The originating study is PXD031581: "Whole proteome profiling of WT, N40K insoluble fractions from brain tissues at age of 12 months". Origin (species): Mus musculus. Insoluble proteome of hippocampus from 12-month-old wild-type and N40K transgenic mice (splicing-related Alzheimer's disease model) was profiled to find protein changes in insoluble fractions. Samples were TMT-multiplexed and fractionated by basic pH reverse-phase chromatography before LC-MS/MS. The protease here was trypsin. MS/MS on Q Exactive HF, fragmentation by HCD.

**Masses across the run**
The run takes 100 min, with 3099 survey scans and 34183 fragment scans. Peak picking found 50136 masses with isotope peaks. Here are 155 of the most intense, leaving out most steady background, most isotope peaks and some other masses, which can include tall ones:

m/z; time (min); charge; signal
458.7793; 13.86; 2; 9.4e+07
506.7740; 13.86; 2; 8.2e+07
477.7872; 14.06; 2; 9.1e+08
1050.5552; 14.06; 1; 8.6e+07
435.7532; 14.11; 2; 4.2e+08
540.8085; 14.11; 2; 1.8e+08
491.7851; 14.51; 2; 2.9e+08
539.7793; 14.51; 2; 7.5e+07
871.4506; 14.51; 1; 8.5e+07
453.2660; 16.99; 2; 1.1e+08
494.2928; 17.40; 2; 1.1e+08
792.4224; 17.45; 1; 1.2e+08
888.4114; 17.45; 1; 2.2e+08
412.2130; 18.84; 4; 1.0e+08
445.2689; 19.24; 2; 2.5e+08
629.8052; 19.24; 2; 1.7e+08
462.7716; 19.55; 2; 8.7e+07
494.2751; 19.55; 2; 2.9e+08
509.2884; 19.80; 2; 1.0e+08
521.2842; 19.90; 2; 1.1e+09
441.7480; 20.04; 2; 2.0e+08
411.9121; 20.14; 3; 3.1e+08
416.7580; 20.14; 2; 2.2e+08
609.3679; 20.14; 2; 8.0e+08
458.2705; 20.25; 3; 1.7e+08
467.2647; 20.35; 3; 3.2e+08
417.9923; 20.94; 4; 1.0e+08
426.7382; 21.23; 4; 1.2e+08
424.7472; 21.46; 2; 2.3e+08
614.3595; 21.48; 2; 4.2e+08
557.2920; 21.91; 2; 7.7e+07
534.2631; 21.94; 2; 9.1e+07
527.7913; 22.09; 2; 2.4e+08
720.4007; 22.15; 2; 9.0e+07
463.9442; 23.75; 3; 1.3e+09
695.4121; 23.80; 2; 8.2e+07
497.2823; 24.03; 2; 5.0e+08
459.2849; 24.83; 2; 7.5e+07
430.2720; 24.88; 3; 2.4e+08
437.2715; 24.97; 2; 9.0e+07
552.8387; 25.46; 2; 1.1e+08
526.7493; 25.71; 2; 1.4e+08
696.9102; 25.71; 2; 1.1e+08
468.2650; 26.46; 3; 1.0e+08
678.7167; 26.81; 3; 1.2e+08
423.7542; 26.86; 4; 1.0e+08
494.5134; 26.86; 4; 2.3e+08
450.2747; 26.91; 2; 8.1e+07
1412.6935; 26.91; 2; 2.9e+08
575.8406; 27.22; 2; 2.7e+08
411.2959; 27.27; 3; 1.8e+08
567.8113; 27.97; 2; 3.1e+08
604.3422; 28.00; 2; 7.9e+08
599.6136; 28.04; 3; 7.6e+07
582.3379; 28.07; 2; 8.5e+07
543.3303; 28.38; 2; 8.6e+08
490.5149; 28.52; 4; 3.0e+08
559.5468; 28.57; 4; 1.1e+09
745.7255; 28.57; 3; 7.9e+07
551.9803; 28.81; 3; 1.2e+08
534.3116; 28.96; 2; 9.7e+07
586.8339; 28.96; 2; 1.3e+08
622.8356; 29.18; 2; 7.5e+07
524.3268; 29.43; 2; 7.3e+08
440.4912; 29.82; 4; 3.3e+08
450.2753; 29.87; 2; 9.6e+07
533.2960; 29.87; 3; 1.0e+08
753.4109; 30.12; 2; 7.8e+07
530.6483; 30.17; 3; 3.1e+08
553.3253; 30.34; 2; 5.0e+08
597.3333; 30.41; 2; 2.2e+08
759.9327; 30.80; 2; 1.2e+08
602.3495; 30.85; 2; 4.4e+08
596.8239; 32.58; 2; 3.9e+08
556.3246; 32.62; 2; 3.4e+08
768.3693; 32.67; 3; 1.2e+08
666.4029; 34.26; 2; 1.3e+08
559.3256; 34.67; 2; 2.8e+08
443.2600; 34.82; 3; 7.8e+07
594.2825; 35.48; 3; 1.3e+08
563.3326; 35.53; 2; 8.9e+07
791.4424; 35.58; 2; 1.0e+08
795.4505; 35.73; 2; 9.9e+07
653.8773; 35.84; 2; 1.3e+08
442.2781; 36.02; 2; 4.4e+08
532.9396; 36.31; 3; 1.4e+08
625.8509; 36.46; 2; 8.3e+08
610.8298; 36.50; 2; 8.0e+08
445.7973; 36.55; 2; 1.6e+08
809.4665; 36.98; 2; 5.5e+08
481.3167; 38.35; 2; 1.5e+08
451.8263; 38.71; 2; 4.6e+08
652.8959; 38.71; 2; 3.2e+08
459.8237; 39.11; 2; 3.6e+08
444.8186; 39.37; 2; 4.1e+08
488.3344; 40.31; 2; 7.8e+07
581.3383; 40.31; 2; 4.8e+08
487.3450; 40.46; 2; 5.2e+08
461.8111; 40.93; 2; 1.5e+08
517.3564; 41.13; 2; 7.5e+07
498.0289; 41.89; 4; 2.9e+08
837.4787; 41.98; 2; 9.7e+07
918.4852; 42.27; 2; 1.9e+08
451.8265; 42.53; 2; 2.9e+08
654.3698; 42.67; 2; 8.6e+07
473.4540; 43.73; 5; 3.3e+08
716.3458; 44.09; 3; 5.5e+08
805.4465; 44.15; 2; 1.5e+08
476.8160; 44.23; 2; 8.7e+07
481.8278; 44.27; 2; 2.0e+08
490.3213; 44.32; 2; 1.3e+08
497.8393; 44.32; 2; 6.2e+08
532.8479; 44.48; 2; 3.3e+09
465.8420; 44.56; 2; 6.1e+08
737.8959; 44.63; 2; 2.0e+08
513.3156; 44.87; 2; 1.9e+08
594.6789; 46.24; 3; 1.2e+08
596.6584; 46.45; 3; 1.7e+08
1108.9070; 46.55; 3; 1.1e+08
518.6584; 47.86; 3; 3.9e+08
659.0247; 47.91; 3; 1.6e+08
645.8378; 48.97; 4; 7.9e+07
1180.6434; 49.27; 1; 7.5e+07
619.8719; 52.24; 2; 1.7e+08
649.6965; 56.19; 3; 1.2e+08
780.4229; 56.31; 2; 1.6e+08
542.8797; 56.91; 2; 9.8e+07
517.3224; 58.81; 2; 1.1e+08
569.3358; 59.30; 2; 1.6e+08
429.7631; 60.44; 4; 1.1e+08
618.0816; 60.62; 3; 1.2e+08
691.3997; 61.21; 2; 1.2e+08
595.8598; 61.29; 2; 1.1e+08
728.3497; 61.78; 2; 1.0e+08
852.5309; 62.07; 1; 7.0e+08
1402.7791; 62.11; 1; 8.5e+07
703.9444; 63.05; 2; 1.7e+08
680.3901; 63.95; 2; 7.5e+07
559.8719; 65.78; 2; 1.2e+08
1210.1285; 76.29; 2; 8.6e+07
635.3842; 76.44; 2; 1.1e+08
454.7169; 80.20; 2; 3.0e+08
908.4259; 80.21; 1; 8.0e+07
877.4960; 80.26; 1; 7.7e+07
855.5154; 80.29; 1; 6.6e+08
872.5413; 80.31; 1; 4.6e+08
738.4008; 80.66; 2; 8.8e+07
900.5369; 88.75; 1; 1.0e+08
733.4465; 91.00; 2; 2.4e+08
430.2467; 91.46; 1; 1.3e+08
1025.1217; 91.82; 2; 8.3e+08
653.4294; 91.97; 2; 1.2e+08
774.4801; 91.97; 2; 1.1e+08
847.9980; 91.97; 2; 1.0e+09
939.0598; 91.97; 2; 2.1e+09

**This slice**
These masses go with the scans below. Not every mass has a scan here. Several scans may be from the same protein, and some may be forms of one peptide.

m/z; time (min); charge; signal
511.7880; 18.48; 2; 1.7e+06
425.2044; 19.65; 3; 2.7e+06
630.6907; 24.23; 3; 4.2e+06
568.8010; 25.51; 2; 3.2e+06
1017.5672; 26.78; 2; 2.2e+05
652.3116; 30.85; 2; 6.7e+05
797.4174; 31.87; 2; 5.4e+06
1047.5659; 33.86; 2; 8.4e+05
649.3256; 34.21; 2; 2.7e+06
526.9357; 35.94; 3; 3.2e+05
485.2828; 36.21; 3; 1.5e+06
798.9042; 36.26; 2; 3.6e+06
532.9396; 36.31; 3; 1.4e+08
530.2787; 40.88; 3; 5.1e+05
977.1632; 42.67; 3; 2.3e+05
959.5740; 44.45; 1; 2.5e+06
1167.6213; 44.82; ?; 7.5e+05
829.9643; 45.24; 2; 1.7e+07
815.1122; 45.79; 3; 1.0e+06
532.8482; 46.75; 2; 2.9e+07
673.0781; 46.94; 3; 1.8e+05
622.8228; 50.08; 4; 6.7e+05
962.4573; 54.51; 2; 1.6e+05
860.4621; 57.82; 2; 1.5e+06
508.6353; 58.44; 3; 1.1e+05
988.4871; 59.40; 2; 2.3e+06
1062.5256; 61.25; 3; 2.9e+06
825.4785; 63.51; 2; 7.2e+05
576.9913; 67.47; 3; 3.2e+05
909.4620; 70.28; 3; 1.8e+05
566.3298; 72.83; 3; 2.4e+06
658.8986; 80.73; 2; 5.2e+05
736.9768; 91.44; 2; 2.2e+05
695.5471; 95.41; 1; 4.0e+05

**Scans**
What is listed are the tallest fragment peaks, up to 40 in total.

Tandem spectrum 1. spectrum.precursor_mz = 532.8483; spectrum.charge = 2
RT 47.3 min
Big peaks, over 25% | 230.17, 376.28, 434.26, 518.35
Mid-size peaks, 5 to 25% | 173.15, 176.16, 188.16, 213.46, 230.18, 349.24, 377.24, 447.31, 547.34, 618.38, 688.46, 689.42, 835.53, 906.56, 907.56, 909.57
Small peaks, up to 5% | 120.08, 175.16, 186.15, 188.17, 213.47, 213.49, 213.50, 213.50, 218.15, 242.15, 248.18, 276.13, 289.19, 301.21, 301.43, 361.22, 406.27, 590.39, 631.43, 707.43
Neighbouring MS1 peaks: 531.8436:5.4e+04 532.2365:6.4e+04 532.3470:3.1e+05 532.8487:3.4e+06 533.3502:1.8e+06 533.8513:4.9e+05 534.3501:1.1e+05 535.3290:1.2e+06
Assigned peaks: none
Possible sequences: no reliable match

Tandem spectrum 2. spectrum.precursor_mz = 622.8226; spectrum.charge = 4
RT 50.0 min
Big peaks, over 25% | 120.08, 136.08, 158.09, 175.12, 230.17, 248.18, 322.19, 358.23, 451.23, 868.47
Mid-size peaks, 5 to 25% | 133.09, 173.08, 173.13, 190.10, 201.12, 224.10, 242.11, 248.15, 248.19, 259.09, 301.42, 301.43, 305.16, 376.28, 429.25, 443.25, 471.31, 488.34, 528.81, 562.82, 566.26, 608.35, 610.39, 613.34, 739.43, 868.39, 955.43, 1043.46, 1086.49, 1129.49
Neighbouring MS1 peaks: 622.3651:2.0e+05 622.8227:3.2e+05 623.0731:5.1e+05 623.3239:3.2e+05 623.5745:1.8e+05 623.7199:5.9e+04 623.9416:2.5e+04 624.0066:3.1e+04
Assigned peaks:
immonium F 120.08
immonium Y 136.08
y1-NH3 158.09
TV-CO internal 173.13
y1 175.12
TV internal 201.12
intact tag 230.17
EE internal 259.09
y2-NH3 305.16
y2 322.19
b1 358.23
b5++ 443.25
y3 451.23
b2 471.31
b8-H2O++ 562.82
y4 566.26
b3-NH3 610.39
b9-H2O++ 613.34
b4-NH3 739.43
y6-NH3 868.39
b5-NH3 868.47
y7-NH3 955.43
y9-NH3 1129.49
Possible sequences:
* (tmt)-QIREEVASTVSSSYRN(deam)EFR	highly likely

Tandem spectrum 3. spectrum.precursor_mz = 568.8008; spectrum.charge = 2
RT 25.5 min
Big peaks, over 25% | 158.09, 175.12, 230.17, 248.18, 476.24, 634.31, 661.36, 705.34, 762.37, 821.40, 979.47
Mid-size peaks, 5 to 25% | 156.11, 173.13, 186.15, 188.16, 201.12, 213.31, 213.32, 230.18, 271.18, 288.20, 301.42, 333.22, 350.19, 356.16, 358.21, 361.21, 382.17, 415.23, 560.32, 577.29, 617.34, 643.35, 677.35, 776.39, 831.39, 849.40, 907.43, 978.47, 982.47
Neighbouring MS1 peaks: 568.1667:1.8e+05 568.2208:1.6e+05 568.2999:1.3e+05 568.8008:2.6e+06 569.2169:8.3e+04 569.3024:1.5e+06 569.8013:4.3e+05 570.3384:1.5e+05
Assigned peaks:
y1-NH3 158.09
SI-CO internal 173.13
y1 175.12
SI internal 201.12
intact tag 230.17
y2-NH3 271.18
y2 288.20
a1 333.22
y3-NH3 358.21
b1 361.21
y4-NH3 415.23
b2 476.24
y6 560.32
b3 577.29
b4 634.31
y7-H2O 643.35
y7 661.36
a5 677.35
b5 705.34
b6 762.37
y8 776.39
a7 821.40
b7-H2O 831.39
b7 849.40
Possible sequences:
* (tmt)-MDTGAGSIR	almost certain

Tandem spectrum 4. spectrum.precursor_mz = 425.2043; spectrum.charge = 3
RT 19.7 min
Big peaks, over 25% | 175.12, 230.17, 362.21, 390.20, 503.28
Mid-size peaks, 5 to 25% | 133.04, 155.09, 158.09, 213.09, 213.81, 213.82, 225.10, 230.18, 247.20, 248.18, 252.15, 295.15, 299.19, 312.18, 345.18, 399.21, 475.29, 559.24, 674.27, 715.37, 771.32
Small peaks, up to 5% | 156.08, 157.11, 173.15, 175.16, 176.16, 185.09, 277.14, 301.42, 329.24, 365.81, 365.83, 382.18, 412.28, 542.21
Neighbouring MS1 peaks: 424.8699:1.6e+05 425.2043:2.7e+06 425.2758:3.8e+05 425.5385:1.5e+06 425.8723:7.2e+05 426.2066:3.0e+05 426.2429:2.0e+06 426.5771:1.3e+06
Assigned peaks:
immonium C(cam) 133.04
y1-H2O 157.11
y1-NH3 158.09
y1 175.12
PD-CO internal 185.09
PD internal 213.09
SH internal 225.10
intact tag 230.17
y2-NH3 295.15
y2 312.18
a1 362.21
y3-NH3 382.18
b1 390.20
y3 399.21
a2 475.29
b2 503.28
y4-NH3 542.21
y4 559.24
y5 674.27
b4 715.37
y6 771.32
Possible sequences:
* (tmt)-C(cam)LPDC(cam)SHR	almost certain

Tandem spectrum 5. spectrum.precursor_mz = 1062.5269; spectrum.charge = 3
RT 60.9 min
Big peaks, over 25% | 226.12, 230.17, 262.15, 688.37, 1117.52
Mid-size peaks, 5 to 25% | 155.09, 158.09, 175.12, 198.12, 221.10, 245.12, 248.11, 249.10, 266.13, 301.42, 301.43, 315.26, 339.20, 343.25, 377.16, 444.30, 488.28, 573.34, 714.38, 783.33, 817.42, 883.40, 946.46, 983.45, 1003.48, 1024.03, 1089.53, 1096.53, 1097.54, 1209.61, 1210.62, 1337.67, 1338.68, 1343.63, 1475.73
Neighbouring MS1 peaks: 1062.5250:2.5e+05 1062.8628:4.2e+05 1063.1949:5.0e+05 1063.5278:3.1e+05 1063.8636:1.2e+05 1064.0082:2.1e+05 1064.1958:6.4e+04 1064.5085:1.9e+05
Assigned peaks:
y1-NH3 158.09
y1 175.12
PQ-CO internal 198.12
PQ internal 226.12
intact tag 230.17
y2-NH3 245.12
y2 262.15
QH internal 266.13
a1 315.26
PQL internal 339.20
b1 343.25
b2 444.30
b3 573.34
b4 688.37
y7 783.33
b5 817.42
b6 946.46
y9 983.45
b7 1003.48
a8 1089.53
y10 1096.53
y10 iso1 1097.54
b8 1117.52
y11 1209.61
y11 iso1 1210.62
y12 1337.67
Possible sequences:
* (tmt)-LTEDEEGNPQLQQHQLITVTMSSDSR	almost certain

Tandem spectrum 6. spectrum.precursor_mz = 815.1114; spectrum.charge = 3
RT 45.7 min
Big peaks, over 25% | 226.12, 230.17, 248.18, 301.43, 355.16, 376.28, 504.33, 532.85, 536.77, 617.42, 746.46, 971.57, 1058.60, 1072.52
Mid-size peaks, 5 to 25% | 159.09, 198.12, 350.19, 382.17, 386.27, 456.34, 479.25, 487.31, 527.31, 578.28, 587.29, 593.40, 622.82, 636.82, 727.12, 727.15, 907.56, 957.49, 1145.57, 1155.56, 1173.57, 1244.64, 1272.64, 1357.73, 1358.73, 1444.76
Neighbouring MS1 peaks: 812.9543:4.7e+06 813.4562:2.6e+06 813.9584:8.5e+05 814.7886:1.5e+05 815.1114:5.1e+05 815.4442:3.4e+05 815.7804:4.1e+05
Assigned peaks:
PQ-CO internal 198.12
PQ internal 226.12
intact tag 230.17
PQE internal 355.16
y1 376.28
b1 386.27
b7++ 479.25
y2-NH3 487.31
y2 504.33
b3-NH3 527.31
b8++ 536.77
b9-H2O++ 578.28
b9++ 587.29
y3 617.42
b10++ 636.82
y4 746.46
b7 957.49
y6 971.57
y7 1058.60
b8 1072.52
a9 1145.57
b9-H2O 1155.56
b9 1173.57
a10 1244.64
b10 1272.64
Possible sequences:
* (tmt)-RASPNSDDTVLSPQELQK(tmt)	almost certain

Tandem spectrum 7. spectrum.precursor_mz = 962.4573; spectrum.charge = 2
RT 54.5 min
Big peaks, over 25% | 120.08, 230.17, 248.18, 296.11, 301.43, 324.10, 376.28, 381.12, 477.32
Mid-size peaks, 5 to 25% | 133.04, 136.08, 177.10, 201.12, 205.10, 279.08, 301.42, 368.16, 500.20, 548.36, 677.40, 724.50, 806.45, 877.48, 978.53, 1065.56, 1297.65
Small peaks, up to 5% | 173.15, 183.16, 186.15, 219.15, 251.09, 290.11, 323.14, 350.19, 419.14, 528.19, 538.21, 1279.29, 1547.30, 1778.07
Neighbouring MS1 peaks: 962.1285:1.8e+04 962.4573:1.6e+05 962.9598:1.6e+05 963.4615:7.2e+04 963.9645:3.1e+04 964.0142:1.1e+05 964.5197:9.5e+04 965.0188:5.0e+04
Assigned peaks:
immonium F 120.08
a1 133.04
immonium Y 136.08
GF-CO internal 177.10
VT internal 201.12
GF internal 205.10
intact tag 230.17
a2 296.11
b2 324.10
YGF internal 368.16
y1 376.28
b3 381.12
y2 477.32
a4 500.20
b4 528.19
y3 548.36
y4 677.40
y5 806.45
y6 877.48
y7 978.53
y8 1065.56
y10 1297.65
Possible sequences:
* C(cam)YGFVTMSTAEEATK(tmt)	almost certain

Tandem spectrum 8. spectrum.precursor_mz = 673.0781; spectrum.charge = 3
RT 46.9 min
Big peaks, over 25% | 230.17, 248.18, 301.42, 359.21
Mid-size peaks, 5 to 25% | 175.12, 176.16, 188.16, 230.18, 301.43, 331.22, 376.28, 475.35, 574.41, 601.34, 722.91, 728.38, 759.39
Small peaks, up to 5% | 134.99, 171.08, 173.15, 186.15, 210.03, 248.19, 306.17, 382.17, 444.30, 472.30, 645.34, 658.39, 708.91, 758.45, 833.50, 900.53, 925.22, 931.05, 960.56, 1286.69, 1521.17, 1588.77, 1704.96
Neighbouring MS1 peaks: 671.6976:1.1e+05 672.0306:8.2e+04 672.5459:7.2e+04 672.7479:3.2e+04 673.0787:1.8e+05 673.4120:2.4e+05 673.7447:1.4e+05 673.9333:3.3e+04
Assigned peaks:
intact tag 230.17
a1 331.22
b1 359.21
y1 376.28
a2 444.30
b2 472.30
y2 475.35
y3 574.41
b3 601.34
y6 960.56
Possible sequences:
* (tmt)-ELEVK(tmt)QEEVVK(tmt)	highly likely

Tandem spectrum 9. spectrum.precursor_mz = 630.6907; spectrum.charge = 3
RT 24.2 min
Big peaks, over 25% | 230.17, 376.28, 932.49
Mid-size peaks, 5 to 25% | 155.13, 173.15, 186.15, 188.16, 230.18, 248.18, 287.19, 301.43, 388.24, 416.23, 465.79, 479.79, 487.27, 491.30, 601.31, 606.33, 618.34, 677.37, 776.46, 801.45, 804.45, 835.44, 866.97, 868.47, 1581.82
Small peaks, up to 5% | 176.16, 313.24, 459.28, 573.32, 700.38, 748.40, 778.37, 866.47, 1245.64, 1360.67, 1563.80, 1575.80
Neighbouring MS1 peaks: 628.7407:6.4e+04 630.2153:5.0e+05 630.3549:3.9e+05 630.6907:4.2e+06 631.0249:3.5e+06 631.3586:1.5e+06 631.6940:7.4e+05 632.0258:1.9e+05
Assigned peaks:
intact tag 230.17
b1 287.19
y1 376.28
a2 388.24
b2 416.23
a3 459.28
b5++ 479.79
b3 487.27
y2 491.30
a4 573.32
b4 601.31
y3 606.33
y4 677.37
b10++ 700.38
y5 748.40
y6 835.44
y7 932.49
Possible sequences:
* (tmt)-GEANK(tmt)PSAADN(deam)K(tmt)	almost certain

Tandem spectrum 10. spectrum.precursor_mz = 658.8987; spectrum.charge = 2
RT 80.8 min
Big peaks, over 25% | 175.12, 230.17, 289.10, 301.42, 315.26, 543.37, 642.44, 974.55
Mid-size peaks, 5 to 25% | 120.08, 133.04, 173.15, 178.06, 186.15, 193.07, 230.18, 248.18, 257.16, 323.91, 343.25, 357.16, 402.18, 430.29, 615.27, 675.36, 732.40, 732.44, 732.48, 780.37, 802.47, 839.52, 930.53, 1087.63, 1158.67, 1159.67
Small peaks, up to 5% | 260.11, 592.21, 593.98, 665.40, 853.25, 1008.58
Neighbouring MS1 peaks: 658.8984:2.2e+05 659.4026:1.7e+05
Assigned peaks:
immonium C(cam) 133.04
y1 175.12
intact tag 230.17
y2-NH3 257.16
a1 315.26
b1 343.25
C(cam)QI internal 402.18
b2 430.29
b3 543.37
b4 642.44
y5 675.36
b5 802.47
b6 930.53
y8 974.55
Possible sequences:
* (tmt)-ISLVC(cam)QIVR	almost certain

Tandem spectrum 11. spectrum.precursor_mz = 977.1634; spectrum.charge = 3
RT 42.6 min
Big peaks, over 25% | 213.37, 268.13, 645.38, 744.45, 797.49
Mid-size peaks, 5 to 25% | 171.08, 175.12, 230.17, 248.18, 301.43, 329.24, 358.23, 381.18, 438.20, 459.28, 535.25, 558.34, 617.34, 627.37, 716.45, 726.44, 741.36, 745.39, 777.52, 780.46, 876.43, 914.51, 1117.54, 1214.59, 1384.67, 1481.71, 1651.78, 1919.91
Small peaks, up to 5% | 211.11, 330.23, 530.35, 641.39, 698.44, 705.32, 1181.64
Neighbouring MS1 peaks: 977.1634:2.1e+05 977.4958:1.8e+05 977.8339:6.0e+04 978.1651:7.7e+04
Assigned peaks:
P(ox)G internal 171.08
y1 175.12
PP(ox) internal 211.11
intact tag 230.17
P(ox)GP internal 268.13
a1 330.23
b1 358.23
P(ox)GPP(ox) internal 381.18
P(ox)GPP(ox)G internal 438.20
b2 459.28
a3 530.35
P(ox)GPP(ox)GP internal 535.25
b3 558.34
y6 617.34
b4-H2O 627.37
b4 645.38
a5 716.45
b5-H2O 726.44
y16++ 741.36
b5 744.45
y8 745.39
y9 876.43
b7 914.51
y12 1117.54
b10 1181.64
y13 1214.59
y15 1384.67
y16 1481.71
y18 1651.78
Possible sequences:
* (tmt)-QTVSVP(ox)GPP(ox)GPP(ox)GPP(ox)GPP(ox)GAMGASAGQVR	more likely than not

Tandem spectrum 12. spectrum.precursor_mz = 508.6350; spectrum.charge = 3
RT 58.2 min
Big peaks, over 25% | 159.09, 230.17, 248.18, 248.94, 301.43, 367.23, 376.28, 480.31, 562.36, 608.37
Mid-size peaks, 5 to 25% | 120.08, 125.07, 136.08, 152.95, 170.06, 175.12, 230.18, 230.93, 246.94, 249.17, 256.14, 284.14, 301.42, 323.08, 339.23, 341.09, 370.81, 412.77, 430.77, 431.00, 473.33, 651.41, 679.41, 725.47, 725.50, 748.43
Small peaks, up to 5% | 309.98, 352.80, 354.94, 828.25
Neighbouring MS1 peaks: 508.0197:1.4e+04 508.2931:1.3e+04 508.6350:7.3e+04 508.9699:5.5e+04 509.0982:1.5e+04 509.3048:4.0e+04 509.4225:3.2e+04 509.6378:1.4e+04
Assigned peaks:
immonium W 159.09
intact tag 230.17
PW-CO internal 256.14
PW internal 284.14
a1 339.23
b1 367.23
y1 376.28
b2 480.31
y2 562.36
b3 608.37
a4 651.41
b4 679.41
y3 748.43
Possible sequences:
* (tmt)-HIQAPWWK(tmt)	almost certain

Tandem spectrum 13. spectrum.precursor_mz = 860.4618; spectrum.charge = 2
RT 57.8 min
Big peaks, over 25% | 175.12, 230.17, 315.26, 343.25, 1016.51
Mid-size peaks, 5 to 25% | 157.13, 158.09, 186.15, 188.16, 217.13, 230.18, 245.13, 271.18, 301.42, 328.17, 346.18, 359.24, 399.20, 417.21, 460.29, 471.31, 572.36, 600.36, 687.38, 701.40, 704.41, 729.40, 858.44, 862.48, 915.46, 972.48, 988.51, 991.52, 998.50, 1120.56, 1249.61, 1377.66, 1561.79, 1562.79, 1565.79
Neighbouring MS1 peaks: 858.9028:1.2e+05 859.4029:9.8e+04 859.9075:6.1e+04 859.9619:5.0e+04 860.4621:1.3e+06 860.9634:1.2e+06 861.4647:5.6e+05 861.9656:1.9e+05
Assigned peaks:
y1-NH3 158.09
y1 175.12
PF-CO internal 217.13
intact tag 230.17
PF internal 245.13
y2-NH3 271.18
a1 315.26
TPF-H2O internal 328.17
b1 343.25
TPF internal 346.18
y3 359.24
PFTA internal 417.21
y4 460.29
b2 471.31
a3 572.36
b3 600.36
y6-NH3 687.38
a4 701.40
y6 704.41
b4 729.40
b5 858.44
y8 862.48
b6 915.46
a7 988.51
y9 991.52
b7-H2O 998.50
b7 1016.51
y10 1120.56
y11 1249.61
y12 1377.66
Possible sequences:
* (tmt)-LQEEEGTPFTAIR	almost certain

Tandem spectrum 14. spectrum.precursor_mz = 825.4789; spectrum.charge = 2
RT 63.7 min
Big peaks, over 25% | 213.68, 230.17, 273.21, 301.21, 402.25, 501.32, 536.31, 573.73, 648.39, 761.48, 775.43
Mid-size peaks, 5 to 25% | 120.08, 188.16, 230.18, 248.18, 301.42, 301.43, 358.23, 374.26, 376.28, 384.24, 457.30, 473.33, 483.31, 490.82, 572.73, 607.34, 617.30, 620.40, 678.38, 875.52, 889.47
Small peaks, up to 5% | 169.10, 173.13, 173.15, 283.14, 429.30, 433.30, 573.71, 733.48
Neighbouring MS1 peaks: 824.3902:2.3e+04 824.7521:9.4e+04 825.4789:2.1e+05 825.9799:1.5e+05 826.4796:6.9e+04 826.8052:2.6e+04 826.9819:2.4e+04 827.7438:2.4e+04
Assigned peaks:
immonium F 120.08
PA internal 169.10
intact tag 230.17
a1 273.21
NPA internal 283.14
b1 301.21
a2 374.26
y1 376.28
b2-H2O 384.24
b2 402.25
a3 473.33
b3-H2O 483.31
b3 501.32
y2 536.31
y3 607.34
a4 620.40
b4 648.39
y4 678.38
a5 733.48
b5 761.48
y5 775.43
b6 875.52
y6 889.47
Possible sequences:
* (tmt)-ATVFLNPAAC(cam)K(tmt)	almost certain

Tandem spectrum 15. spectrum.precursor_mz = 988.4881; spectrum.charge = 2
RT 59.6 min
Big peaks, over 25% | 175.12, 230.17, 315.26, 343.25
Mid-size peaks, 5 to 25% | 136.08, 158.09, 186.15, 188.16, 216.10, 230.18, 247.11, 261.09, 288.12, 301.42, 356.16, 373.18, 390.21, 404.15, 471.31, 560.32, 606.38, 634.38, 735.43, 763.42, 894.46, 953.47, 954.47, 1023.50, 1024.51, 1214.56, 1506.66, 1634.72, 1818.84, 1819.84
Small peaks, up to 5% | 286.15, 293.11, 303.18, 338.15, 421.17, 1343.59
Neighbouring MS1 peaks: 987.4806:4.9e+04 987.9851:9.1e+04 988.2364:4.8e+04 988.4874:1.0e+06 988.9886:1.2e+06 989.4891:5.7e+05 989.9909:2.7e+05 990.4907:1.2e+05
Assigned peaks:
immonium Y 136.08
y1-NH3 158.09
y1 175.12
SQ internal 216.10
intact tag 230.17
EM internal 261.09
y2-NH3 286.15
TEG internal 288.12
YE internal 293.11
y2 303.18
a1 315.26
b1 343.25
y3-NH3 373.18
y3 390.21
QYE internal 421.17
b2 471.31
y5 560.32
a3 606.38
b3 634.38
a4 735.43
b4 763.42
b5 894.46
y8 953.47
b6 1023.50
Possible sequences:
* (tmt)-IQYEMEYTEGISQR	almost certain

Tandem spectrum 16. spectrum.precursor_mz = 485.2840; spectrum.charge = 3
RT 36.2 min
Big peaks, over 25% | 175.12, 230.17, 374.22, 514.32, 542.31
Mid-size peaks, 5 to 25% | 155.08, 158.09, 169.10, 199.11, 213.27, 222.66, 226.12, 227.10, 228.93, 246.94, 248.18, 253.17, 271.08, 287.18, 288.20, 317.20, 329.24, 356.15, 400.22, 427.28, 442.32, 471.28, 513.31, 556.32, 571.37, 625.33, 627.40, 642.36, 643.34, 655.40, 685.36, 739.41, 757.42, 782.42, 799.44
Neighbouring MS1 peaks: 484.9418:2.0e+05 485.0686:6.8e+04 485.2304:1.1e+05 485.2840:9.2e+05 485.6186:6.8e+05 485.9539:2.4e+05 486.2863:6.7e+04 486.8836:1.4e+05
Assigned peaks:
GP internal 155.08
y1-NH3 158.09
PA internal 169.10
y1 175.12
PE-CO internal 199.11
y3++ 222.66
GPA internal 226.12
PE internal 227.10
intact tag 230.17
y4++ 287.18
b1 317.20
PEE internal 356.15
b2 374.22
y6++ 400.22
y3-NH3 427.28
b3 471.28
a4 514.32
b4 542.31
y4-NH3 556.32
PEELR internal 625.33
a5 627.40
b5 655.40
y5-NH3 685.36
y6-NH3 782.42
y6 799.44
Possible sequences:
* (tmt)-SGPALPEELRR	almost certain

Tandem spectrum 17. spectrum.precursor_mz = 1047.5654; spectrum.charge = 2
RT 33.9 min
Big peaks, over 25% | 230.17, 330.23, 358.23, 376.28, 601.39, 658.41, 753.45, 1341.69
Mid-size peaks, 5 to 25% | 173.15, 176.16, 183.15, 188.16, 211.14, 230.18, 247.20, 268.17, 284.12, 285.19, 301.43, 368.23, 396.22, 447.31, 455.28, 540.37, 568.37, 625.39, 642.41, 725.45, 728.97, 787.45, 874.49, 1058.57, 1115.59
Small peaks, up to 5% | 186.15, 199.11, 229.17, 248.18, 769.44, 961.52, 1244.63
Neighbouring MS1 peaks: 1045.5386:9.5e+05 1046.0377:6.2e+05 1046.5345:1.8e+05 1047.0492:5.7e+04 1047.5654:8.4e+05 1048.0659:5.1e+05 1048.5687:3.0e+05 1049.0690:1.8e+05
Assigned peaks:
PI-CO internal 183.15
PI internal 211.14
intact tag 230.17
PIG internal 268.17
PEG internal 284.12
a1 330.23
b1 358.23
y1 376.28
PIGQ internal 396.22
y2 447.31
b2 455.28
a3 540.37
b3 568.37
y4 601.39
b4 625.39
y5 658.41
a5 725.45
b5 753.45
y6-H2O 769.44
y6 787.45
y7 874.49
y8 961.52
y9 1058.57
y10 1115.59
y11 1244.63
y12 1341.69
Possible sequences:
* (tmt)-QPIGQPEGPSSEGPGAK(tmt)	almost certain

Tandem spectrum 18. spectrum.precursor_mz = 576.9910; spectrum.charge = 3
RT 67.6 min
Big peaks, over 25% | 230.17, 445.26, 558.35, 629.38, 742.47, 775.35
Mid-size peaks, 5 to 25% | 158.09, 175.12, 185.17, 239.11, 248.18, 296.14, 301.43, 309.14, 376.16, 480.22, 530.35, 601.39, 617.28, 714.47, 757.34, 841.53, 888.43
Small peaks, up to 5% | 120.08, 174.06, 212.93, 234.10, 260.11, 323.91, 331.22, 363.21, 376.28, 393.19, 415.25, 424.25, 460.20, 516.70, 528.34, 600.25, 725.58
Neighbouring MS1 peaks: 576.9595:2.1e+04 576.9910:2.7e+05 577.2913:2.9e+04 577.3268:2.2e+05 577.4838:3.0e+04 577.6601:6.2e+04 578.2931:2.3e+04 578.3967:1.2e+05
Assigned peaks:
y1-NH3 158.09
y1 175.12
intact tag 230.17
TH internal 239.11
GTH internal 296.14
y4++ 309.14
b1 331.22
y2-NH3 376.16
y2 393.19
b2 445.26
y3 480.22
a3 530.35
b3 558.35
y4-NH3 600.25
a4 601.39
y4 617.28
b4 629.38
a5 714.47
b5 742.47
y6-H2O 757.34
y6 775.35
b6 841.53
y7 888.43
Possible sequences:
* (tmt)-TNLALVIGTHSW(diox)R	highly likely

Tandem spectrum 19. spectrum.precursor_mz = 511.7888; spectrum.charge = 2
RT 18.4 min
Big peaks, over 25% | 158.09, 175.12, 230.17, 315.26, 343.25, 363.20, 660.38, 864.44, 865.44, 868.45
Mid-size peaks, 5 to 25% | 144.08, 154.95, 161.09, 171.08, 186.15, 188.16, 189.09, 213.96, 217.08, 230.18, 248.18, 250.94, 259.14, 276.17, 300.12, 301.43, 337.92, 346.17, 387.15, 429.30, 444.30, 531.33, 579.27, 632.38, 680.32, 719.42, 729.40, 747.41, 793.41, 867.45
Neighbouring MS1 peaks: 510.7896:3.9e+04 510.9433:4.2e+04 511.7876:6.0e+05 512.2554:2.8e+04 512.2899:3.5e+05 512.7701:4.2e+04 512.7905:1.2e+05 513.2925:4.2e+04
Assigned peaks:
y1-NH3 158.09
TS-CO internal 161.09
TS-H2O internal 171.08
y1 175.12
TS internal 189.09
SE internal 217.08
intact tag 230.17
y2-NH3 259.14
y2 276.17
a1 315.26
b1 343.25
y3-NH3 346.17
y3 363.20
b2 444.30
b3 531.33
y5 579.27
a4 632.38
b4 660.38
y6 680.32
a5 719.42
b5-H2O 729.40
b5 747.41
Possible sequences:
* (tmt)-ITSESTR	almost certain

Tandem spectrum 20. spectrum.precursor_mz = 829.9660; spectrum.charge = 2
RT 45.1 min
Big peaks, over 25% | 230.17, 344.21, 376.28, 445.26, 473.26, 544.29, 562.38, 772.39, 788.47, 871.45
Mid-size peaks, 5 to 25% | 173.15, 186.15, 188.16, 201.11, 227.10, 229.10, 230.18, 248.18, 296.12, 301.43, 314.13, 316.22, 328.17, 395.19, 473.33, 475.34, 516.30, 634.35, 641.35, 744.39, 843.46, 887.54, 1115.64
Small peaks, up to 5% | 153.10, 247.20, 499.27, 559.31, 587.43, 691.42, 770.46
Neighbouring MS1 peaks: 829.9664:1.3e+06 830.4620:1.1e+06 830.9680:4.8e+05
Assigned peaks:
PM-CO internal 201.11
PE internal 227.10
PM internal 229.10
intact tag 230.17
PES-H2O internal 296.12
PES internal 314.13
a1 316.22
PMV internal 328.17
b1 344.21
y1 376.28
a2 445.26
b2 473.26
y2 475.34
a3 516.30
b3 544.29
y3 562.38
b4 641.35
y4 691.42
a5 744.39
y5-H2O 770.46
b5 772.39
y5 788.47
a6 843.46
b6 871.45
y6 887.54
y8 1115.64
Possible sequences:
* (tmt)-NEAPMVPESVK(tmt)	almost certain

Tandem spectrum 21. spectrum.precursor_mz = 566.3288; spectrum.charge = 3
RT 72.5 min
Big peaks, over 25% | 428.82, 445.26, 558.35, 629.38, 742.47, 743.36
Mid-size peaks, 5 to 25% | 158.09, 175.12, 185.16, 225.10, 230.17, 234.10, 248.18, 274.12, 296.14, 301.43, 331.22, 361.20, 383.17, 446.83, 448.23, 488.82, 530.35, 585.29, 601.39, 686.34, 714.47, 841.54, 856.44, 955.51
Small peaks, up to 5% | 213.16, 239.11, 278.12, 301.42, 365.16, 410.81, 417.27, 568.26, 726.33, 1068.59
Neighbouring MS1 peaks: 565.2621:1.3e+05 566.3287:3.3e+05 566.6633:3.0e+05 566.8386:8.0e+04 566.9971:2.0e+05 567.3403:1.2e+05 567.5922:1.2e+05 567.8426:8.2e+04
Compared with scan 18, this peptide measures about 31.99 Da lighter. Recurring here: scan 18's b1, b2, b3, b4, b5, b6 and y1. Shifted by that mass: scan 18's y2 to 361.20, y3 to 448.23, y4 to 585.29, y6 to 743.36, y7 to 856.44.
Assigned peaks:
y1-NH3 158.09
y1 175.12
LV-CO internal 185.16
LV internal 213.16
HS internal 225.10
intact tag 230.17
TH internal 239.11
SW internal 274.12
GTH-H2O internal 278.12
GTH internal 296.14
b1 331.22
y2 361.20
GTHS internal 383.17
a2 417.27
b2 445.26
y3 448.23
a3 530.35
b3 558.35
y4-NH3 568.26
y4 585.29
a4 601.39
b4 629.38
y5 686.34
a5 714.47
y6-NH3 726.33
b5 742.47
y6 743.36
b6 841.54
y7 856.44
y8 955.51
y9 1068.59
Possible sequences:
* (tmt)-TNLALVIGTHSWR	almost certain

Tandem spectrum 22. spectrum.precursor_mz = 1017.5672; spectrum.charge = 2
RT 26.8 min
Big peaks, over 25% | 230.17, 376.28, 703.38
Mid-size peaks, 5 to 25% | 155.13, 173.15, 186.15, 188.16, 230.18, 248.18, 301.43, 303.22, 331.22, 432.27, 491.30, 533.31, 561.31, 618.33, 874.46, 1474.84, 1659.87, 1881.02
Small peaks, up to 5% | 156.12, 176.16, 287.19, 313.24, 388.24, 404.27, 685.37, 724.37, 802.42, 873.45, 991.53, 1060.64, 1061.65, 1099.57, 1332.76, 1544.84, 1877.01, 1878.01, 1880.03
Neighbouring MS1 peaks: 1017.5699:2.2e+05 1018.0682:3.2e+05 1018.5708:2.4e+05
Assigned peaks:
intact tag 230.17
a1 303.22
b1 331.22
y1 376.28
a2 404.27
b2 432.27
y2 491.30
a3 533.31
b3 561.31
b4 618.33
y4-H2O 685.37
y4 703.38
b6 802.42
b7 873.45
y5 1060.64
y5 iso1 1061.65
Possible sequences:
* (tmt)-TTEGPSATK(tmt)PDDK(tmt)	almost certain

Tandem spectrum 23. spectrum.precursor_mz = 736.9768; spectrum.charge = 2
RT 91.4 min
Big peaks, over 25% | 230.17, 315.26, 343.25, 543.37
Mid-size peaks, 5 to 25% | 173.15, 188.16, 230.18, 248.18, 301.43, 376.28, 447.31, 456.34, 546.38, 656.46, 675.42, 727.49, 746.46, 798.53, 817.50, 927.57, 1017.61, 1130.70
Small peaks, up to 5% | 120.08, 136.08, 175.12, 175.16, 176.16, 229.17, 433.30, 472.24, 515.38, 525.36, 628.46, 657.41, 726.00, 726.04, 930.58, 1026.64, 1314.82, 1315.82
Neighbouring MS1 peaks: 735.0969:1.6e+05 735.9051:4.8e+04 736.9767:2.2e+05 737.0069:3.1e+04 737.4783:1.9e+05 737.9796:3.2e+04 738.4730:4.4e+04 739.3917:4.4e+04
Assigned peaks:
intact tag 230.17
a1 315.26
b1 343.25
y1 376.28
y2 447.31
b2 456.34
a3 515.38
b3-H2O 525.36
b3 543.37
y3 546.38
a4 628.46
b4 656.46
y4-H2O 657.41
y4 675.42
b5 727.49
y5 746.46
b6 798.53
y6 817.50
b7 927.57
y7 930.58
y8 1017.61
b8 1026.64
y9 1130.70
Possible sequences:
* (tmt)-ILSLAAEVAK(tmt)	almost certain

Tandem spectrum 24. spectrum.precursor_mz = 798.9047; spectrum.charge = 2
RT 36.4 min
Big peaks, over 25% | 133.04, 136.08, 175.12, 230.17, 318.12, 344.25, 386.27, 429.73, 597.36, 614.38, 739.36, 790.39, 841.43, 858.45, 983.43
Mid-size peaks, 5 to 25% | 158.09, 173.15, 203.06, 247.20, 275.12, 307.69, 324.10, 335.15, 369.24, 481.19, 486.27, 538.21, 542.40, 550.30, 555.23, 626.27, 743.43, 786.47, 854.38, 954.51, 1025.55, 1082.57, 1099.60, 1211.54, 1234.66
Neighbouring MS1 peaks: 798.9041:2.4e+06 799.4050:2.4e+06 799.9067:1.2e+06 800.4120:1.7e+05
Assigned peaks:
immonium C(cam) 133.04
immonium Y 136.08
y1-NH3 158.09
y1 175.12
intact tag 230.17
y2-NH3 318.12
YC(cam) internal 324.10
y2 335.15
b1 386.27
b5++ 429.73
y3-NH3 481.19
b6++ 486.27
y4-NH3 538.21
b8++ 550.30
y4 555.23
b3-NH3 597.36
b3 614.38
y5 626.27
y6 739.36
b4 743.43
p-NH3++ 790.39
b5-NH3 841.43
y7 854.38
b5 858.45
b6-NH3 954.51
y8 983.43
b7-NH3 1025.55
b8-NH3 1082.57
b8 1099.60
y10 1211.54
Possible sequences:
* (tmt)-RLDEDLAGYC(cam)R	almost certain

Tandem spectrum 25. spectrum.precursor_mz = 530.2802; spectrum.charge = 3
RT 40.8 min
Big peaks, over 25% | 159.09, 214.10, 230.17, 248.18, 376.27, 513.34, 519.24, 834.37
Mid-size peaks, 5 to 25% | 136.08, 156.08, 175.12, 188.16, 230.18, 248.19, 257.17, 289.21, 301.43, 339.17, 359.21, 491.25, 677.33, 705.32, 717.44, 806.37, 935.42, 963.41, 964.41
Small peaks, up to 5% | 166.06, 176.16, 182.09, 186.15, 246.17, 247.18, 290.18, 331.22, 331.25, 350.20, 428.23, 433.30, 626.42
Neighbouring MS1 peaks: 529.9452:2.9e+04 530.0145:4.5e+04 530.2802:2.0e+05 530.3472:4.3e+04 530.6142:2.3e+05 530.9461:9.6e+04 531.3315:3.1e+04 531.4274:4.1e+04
Assigned peaks:
immonium W 159.09
intact tag 230.17
y2++ 257.17
a1 331.22
b1 359.21
y1 376.27
a2 491.25
y2 513.34
b2 519.24
y3 626.42
a3 677.33
b3 705.32
a4 806.37
b4 834.37
a5 935.42
b5 963.41
b5 iso1 964.41
Possible sequences:
* (tmt)-EC(cam)WEELHK(tmt)	almost certain

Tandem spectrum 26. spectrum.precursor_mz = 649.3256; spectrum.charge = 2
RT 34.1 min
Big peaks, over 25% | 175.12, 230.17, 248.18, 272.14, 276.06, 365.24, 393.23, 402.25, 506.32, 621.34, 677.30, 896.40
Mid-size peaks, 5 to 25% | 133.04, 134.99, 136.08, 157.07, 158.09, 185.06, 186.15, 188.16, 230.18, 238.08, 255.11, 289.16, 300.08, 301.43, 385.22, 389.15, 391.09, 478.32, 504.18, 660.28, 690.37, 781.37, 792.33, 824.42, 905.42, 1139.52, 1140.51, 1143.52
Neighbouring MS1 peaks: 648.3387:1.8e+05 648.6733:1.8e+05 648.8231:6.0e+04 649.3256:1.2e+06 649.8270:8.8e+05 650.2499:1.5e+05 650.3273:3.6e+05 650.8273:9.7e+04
Assigned peaks:
immonium C(cam) 133.04
immonium Y 136.08
y1-NH3 158.09
y1 175.12
intact tag 230.17
y2-NH3 272.14
DC(cam) internal 276.06
y2 289.16
a1 365.24
y3-NH3 385.22
IDC(cam) internal 389.15
DC(cam)D internal 391.09
b1 393.23
y3 402.25
a2 478.32
IDC(cam)D internal 504.18
b2 506.32
b3 621.34
y5-NH3 660.28
y5 677.30
b4 781.37
y6 792.33
b5 896.40
y7 905.42
Possible sequences:
* (tmt)-YIDC(cam)DLNR	almost certain

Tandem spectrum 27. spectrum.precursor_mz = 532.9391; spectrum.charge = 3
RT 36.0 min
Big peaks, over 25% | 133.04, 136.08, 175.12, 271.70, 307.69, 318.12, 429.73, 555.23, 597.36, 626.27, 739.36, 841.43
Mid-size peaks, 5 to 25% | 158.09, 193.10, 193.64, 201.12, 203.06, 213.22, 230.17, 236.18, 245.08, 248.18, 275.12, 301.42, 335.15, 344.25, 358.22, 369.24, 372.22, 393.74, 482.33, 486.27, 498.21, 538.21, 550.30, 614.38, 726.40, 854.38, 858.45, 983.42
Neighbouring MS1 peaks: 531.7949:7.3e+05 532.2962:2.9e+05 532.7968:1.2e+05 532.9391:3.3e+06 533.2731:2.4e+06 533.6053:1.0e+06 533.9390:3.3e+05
The same neutral mass as scan 24, at another charge and at about the same time. Recurring here: scan 24's b8++, y1, y2, y4, y5, y6, y7 and y8.
Assigned peaks:
immonium C(cam) 133.04
immonium Y 136.08
y1-NH3 158.09
y1 175.12
b1++ 193.64
intact tag 230.17
DE internal 245.08
b3++ 307.69
y2-NH3 318.12
y2 335.15
b4++ 372.22
b5++ 429.73
b2-NH3 482.33
b6++ 486.27
y3 498.21
y4-NH3 538.21
b8++ 550.30
y4 555.23
b3-NH3 597.36
b3 614.38
y5 626.27
b4-NH3 726.40
y6 739.36
b5-NH3 841.43
y7 854.38
b5 858.45
y8 983.42
Possible sequences:
* (tmt)-RLDEDLAGYC(cam)R	almost certain

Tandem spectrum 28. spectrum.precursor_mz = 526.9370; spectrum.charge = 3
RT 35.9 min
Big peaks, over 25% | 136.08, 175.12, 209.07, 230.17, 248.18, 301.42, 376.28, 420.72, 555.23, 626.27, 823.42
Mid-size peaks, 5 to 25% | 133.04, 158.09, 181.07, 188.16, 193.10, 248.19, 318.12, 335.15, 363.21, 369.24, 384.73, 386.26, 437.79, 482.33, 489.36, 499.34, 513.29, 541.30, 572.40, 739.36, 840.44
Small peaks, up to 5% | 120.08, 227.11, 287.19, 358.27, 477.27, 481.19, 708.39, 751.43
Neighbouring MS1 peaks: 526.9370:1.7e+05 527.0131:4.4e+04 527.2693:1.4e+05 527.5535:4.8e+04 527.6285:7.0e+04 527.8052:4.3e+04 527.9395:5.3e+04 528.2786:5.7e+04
Against scan 24, this peptide measures about 18.01 Da lighter. Recurring here: scan 24's y1, y2, y4, y5 and y6. Moved by the same mass, divided by the ion's charge: scan 24's b5 to 840.44, b5++ to 420.72, b6++ to 477.27, b8++ to 541.30.
Assigned peaks:
immonium C(cam) 133.04
immonium Y 136.08
y1-NH3 158.09
y1 175.12
intact tag 230.17
y2-NH3 318.12
y2 335.15
b4++ 363.21
b5++ 420.72
b6++ 477.27
y3-NH3 481.19
b2-NH3 482.33
b8++ 541.30
y4 555.23
y5 626.27
b4-NH3 708.39
y6 739.36
b5-NH3 823.42
b5 840.44
Possible sequences:
* (tmt)-RLD(-h2o)EDLAGYC(cam)R	more likely than not
* (tmt)-RLDE(-h2o)DLAGYC(cam)R	less likely
The doubt is over which residue is modified.

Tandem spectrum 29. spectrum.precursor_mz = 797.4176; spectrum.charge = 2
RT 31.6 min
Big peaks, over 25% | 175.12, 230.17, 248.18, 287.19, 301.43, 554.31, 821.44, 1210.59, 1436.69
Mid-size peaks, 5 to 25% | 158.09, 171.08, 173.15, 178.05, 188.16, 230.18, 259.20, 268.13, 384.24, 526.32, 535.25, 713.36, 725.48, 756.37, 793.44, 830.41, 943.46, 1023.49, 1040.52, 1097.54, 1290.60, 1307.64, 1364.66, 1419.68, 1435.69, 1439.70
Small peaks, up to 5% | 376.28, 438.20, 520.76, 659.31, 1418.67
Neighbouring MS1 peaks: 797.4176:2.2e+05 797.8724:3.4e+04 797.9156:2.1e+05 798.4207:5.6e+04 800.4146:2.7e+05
Assigned peaks:
y1-NH3 158.09
P(ox)G internal 171.08
y1 175.12
intact tag 230.17
a1 259.20
PP(ox)G internal 268.13
b1 287.19
b2 384.24
P(ox)GPP(ox)G internal 438.20
y10++ 520.76
a4 526.32
PP(ox)GPP(ox)G internal 535.25
b4 554.31
y6-NH3 659.31
y7-NH3 756.37
a7 793.44
b7 821.44
y8 830.41
y9 943.46
y10-NH3 1023.49
y10 1040.52
y11 1097.54
y12 1210.59
y13-NH3 1290.60
y13 1307.64
Possible sequences:
* (tmt)-GPP(ox)GPP(ox)GPP(ox)GPSFR	more likely than not

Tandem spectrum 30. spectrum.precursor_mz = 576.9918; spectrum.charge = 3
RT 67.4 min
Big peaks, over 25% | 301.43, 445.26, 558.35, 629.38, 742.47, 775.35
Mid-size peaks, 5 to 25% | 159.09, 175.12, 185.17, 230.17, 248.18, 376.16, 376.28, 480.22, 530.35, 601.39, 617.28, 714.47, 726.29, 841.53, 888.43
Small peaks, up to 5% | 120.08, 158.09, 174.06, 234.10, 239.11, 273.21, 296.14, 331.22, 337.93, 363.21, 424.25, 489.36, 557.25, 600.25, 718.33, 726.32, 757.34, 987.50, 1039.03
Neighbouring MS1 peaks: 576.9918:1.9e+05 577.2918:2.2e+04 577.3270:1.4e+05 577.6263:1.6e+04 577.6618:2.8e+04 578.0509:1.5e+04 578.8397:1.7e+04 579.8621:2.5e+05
Same precursor as scan 18 and at about the same time. Shared peaks include scan 18's b4, b5, b6, y1, y3, y4, y6 and y7.
Assigned peaks:
y1-NH3 158.09
immonium W 159.09
y1 175.12
intact tag 230.17
TH internal 239.11
GTH internal 296.14
b1 331.22
y2-NH3 376.16
b2 445.26
y3 480.22
a3 530.35
b3 558.35
y4-NH3 600.25
a4 601.39
y4 617.28
b4 629.38
a5 714.47
y5 718.33
b5 742.47
y6-H2O 757.34
y6 775.35
b6 841.53
y7 888.43
y8 987.50
Possible sequences:
* (tmt)-TNLALVIGTHSW(diox)R	highly likely

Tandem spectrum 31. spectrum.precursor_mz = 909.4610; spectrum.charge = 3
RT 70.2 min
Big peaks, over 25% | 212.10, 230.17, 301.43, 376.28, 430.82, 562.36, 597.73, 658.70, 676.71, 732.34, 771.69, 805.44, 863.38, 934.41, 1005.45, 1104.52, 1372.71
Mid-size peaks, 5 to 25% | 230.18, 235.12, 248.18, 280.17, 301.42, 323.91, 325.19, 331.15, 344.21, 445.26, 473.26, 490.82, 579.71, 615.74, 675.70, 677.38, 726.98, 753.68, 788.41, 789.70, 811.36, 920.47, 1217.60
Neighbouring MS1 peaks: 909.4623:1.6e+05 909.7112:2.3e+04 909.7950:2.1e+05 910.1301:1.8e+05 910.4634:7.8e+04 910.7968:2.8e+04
Assigned peaks:
PN internal 212.10
intact tag 230.17
HP internal 235.12
PNL internal 325.19
b1 344.21
y1 376.28
a2 445.26
b2 473.26
y2 562.36
y3 677.38
b5 732.34
y4-NH3 788.41
y4 805.44
b6 863.38
y5 920.47
b7 934.41
b8 1005.45
b9 1104.52
b10 1217.60
y9 1372.71
Possible sequences:
* (tmt)-NESGDMAAVIHPNLQDQDWK(tmt)	almost certain

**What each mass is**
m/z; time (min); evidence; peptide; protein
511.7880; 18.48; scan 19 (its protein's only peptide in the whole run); (tmt)-ITSESTR; Ccp110 (rests on one peptide)
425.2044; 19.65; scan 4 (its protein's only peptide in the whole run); (tmt)-C(cam)LPDC(cam)SHR; Porcn (rests on one peptide)
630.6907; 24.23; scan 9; (tmt)-GEANK(tmt)PSAADN(deam)K(tmt); Map6
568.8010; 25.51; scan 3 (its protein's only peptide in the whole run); (tmt)-MDTGAGSIR; Atp5if1 (rests on one peptide)
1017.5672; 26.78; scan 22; (tmt)-TTEGPSATK(tmt)PDDK(tmt); Map6
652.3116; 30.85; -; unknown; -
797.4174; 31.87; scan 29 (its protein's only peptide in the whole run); (tmt)-GPP(ox)GPP(ox)GPP(ox)GPSFR (uncertain); Col18a1, if the peptide is right (rests on one peptide)
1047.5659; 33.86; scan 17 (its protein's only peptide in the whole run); (tmt)-QPIGQPEGPSSEGPGAK(tmt); Reps2 (rests on one peptide)
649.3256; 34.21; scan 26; (tmt)-YIDC(cam)DLNR; Aspa
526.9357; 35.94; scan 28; (tmt)-RLD(-h2o)EDLAGYC(cam)R (site uncertain); Cnp
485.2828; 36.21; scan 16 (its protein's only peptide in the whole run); (tmt)-SGPALPEELRR; Radil (rests on one peptide)
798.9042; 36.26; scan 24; (tmt)-RLDEDLAGYC(cam)R; Cnp
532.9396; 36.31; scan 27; (tmt)-RLDEDLAGYC(cam)R; Cnp
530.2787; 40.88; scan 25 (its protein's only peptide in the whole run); (tmt)-EC(cam)WEELHK(tmt); Calhm5 (rests on one peptide)
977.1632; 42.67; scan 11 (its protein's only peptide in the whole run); (tmt)-QTVSVP(ox)GPP(ox)GPP(ox)GPP(ox)GPP(ox)GAMGASAGQVR (uncertain); Col18a1, if the peptide is right (rests on one peptide)
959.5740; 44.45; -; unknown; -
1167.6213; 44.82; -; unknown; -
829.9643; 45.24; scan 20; (tmt)-NEAPMVPESVK(tmt); Map6
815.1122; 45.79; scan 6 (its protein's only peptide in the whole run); (tmt)-RASPNSDDTVLSPQELQK(tmt); Armcx3 (rests on one peptide)
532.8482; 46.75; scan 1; unknown; -
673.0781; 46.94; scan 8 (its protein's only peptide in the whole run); (tmt)-ELEVK(tmt)QEEVVK(tmt); Ccdc85a (rests on one peptide)
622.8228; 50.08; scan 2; (tmt)-QIREEVASTVSSSYRN(deam)EFR; Map6
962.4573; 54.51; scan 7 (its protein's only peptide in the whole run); C(cam)YGFVTMSTAEEATK(tmt); Safb (rests on one peptide)
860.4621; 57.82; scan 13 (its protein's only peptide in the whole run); (tmt)-LQEEEGTPFTAIR; Cdk14 (rests on one peptide)
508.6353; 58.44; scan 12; (tmt)-HIQAPWWK(tmt); Iqcb1
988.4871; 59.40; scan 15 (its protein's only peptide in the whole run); (tmt)-IQYEMEYTEGISQR; Mff (rests on one peptide)
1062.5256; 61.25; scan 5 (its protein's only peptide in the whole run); (tmt)-LTEDEEGNPQLQQHQLITVTMSSDSR; Pdhx (rests on one peptide)
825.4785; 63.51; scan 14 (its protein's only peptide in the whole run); (tmt)-ATVFLNPAAC(cam)K(tmt); Agk (rests on one peptide)
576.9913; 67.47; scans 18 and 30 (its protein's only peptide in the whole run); (tmt)-TNLALVIGTHSW(diox)R; Slc8a2 (rests on one peptide)
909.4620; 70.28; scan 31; (tmt)-NESGDMAAVIHPNLQDQDWK(tmt); Aspa
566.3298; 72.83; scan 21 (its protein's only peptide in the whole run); (tmt)-TNLALVIGTHSWR; Slc8a2 (rests on one peptide)
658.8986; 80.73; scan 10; (tmt)-ISLVC(cam)QIVR; Dock5
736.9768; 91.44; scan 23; (tmt)-ILSLAAEVAK(tmt); Iqcb1
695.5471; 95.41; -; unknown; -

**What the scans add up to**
- Scans 2, 9, 20 and 22: 4 peptides of Microtubule-associated protein 6 (Map6, Q7TSJ2). These scans cover residues 417-435, 471-482, 541-553 and 751-761 of its 906 residues.
- Scans 12 and 23: 2 peptides of IQ calmodulin-binding motif-containing protein 1 (Iqcb1, Q8BP00). These scans cover residues 10-19 and 559-566 of its 598 residues.
- Scans 26 and 31: 2 peptides of Aspartoacylase (Aspa, Q8R3P0). These scans cover residues 63-70 and 233-252 of its 312 residues.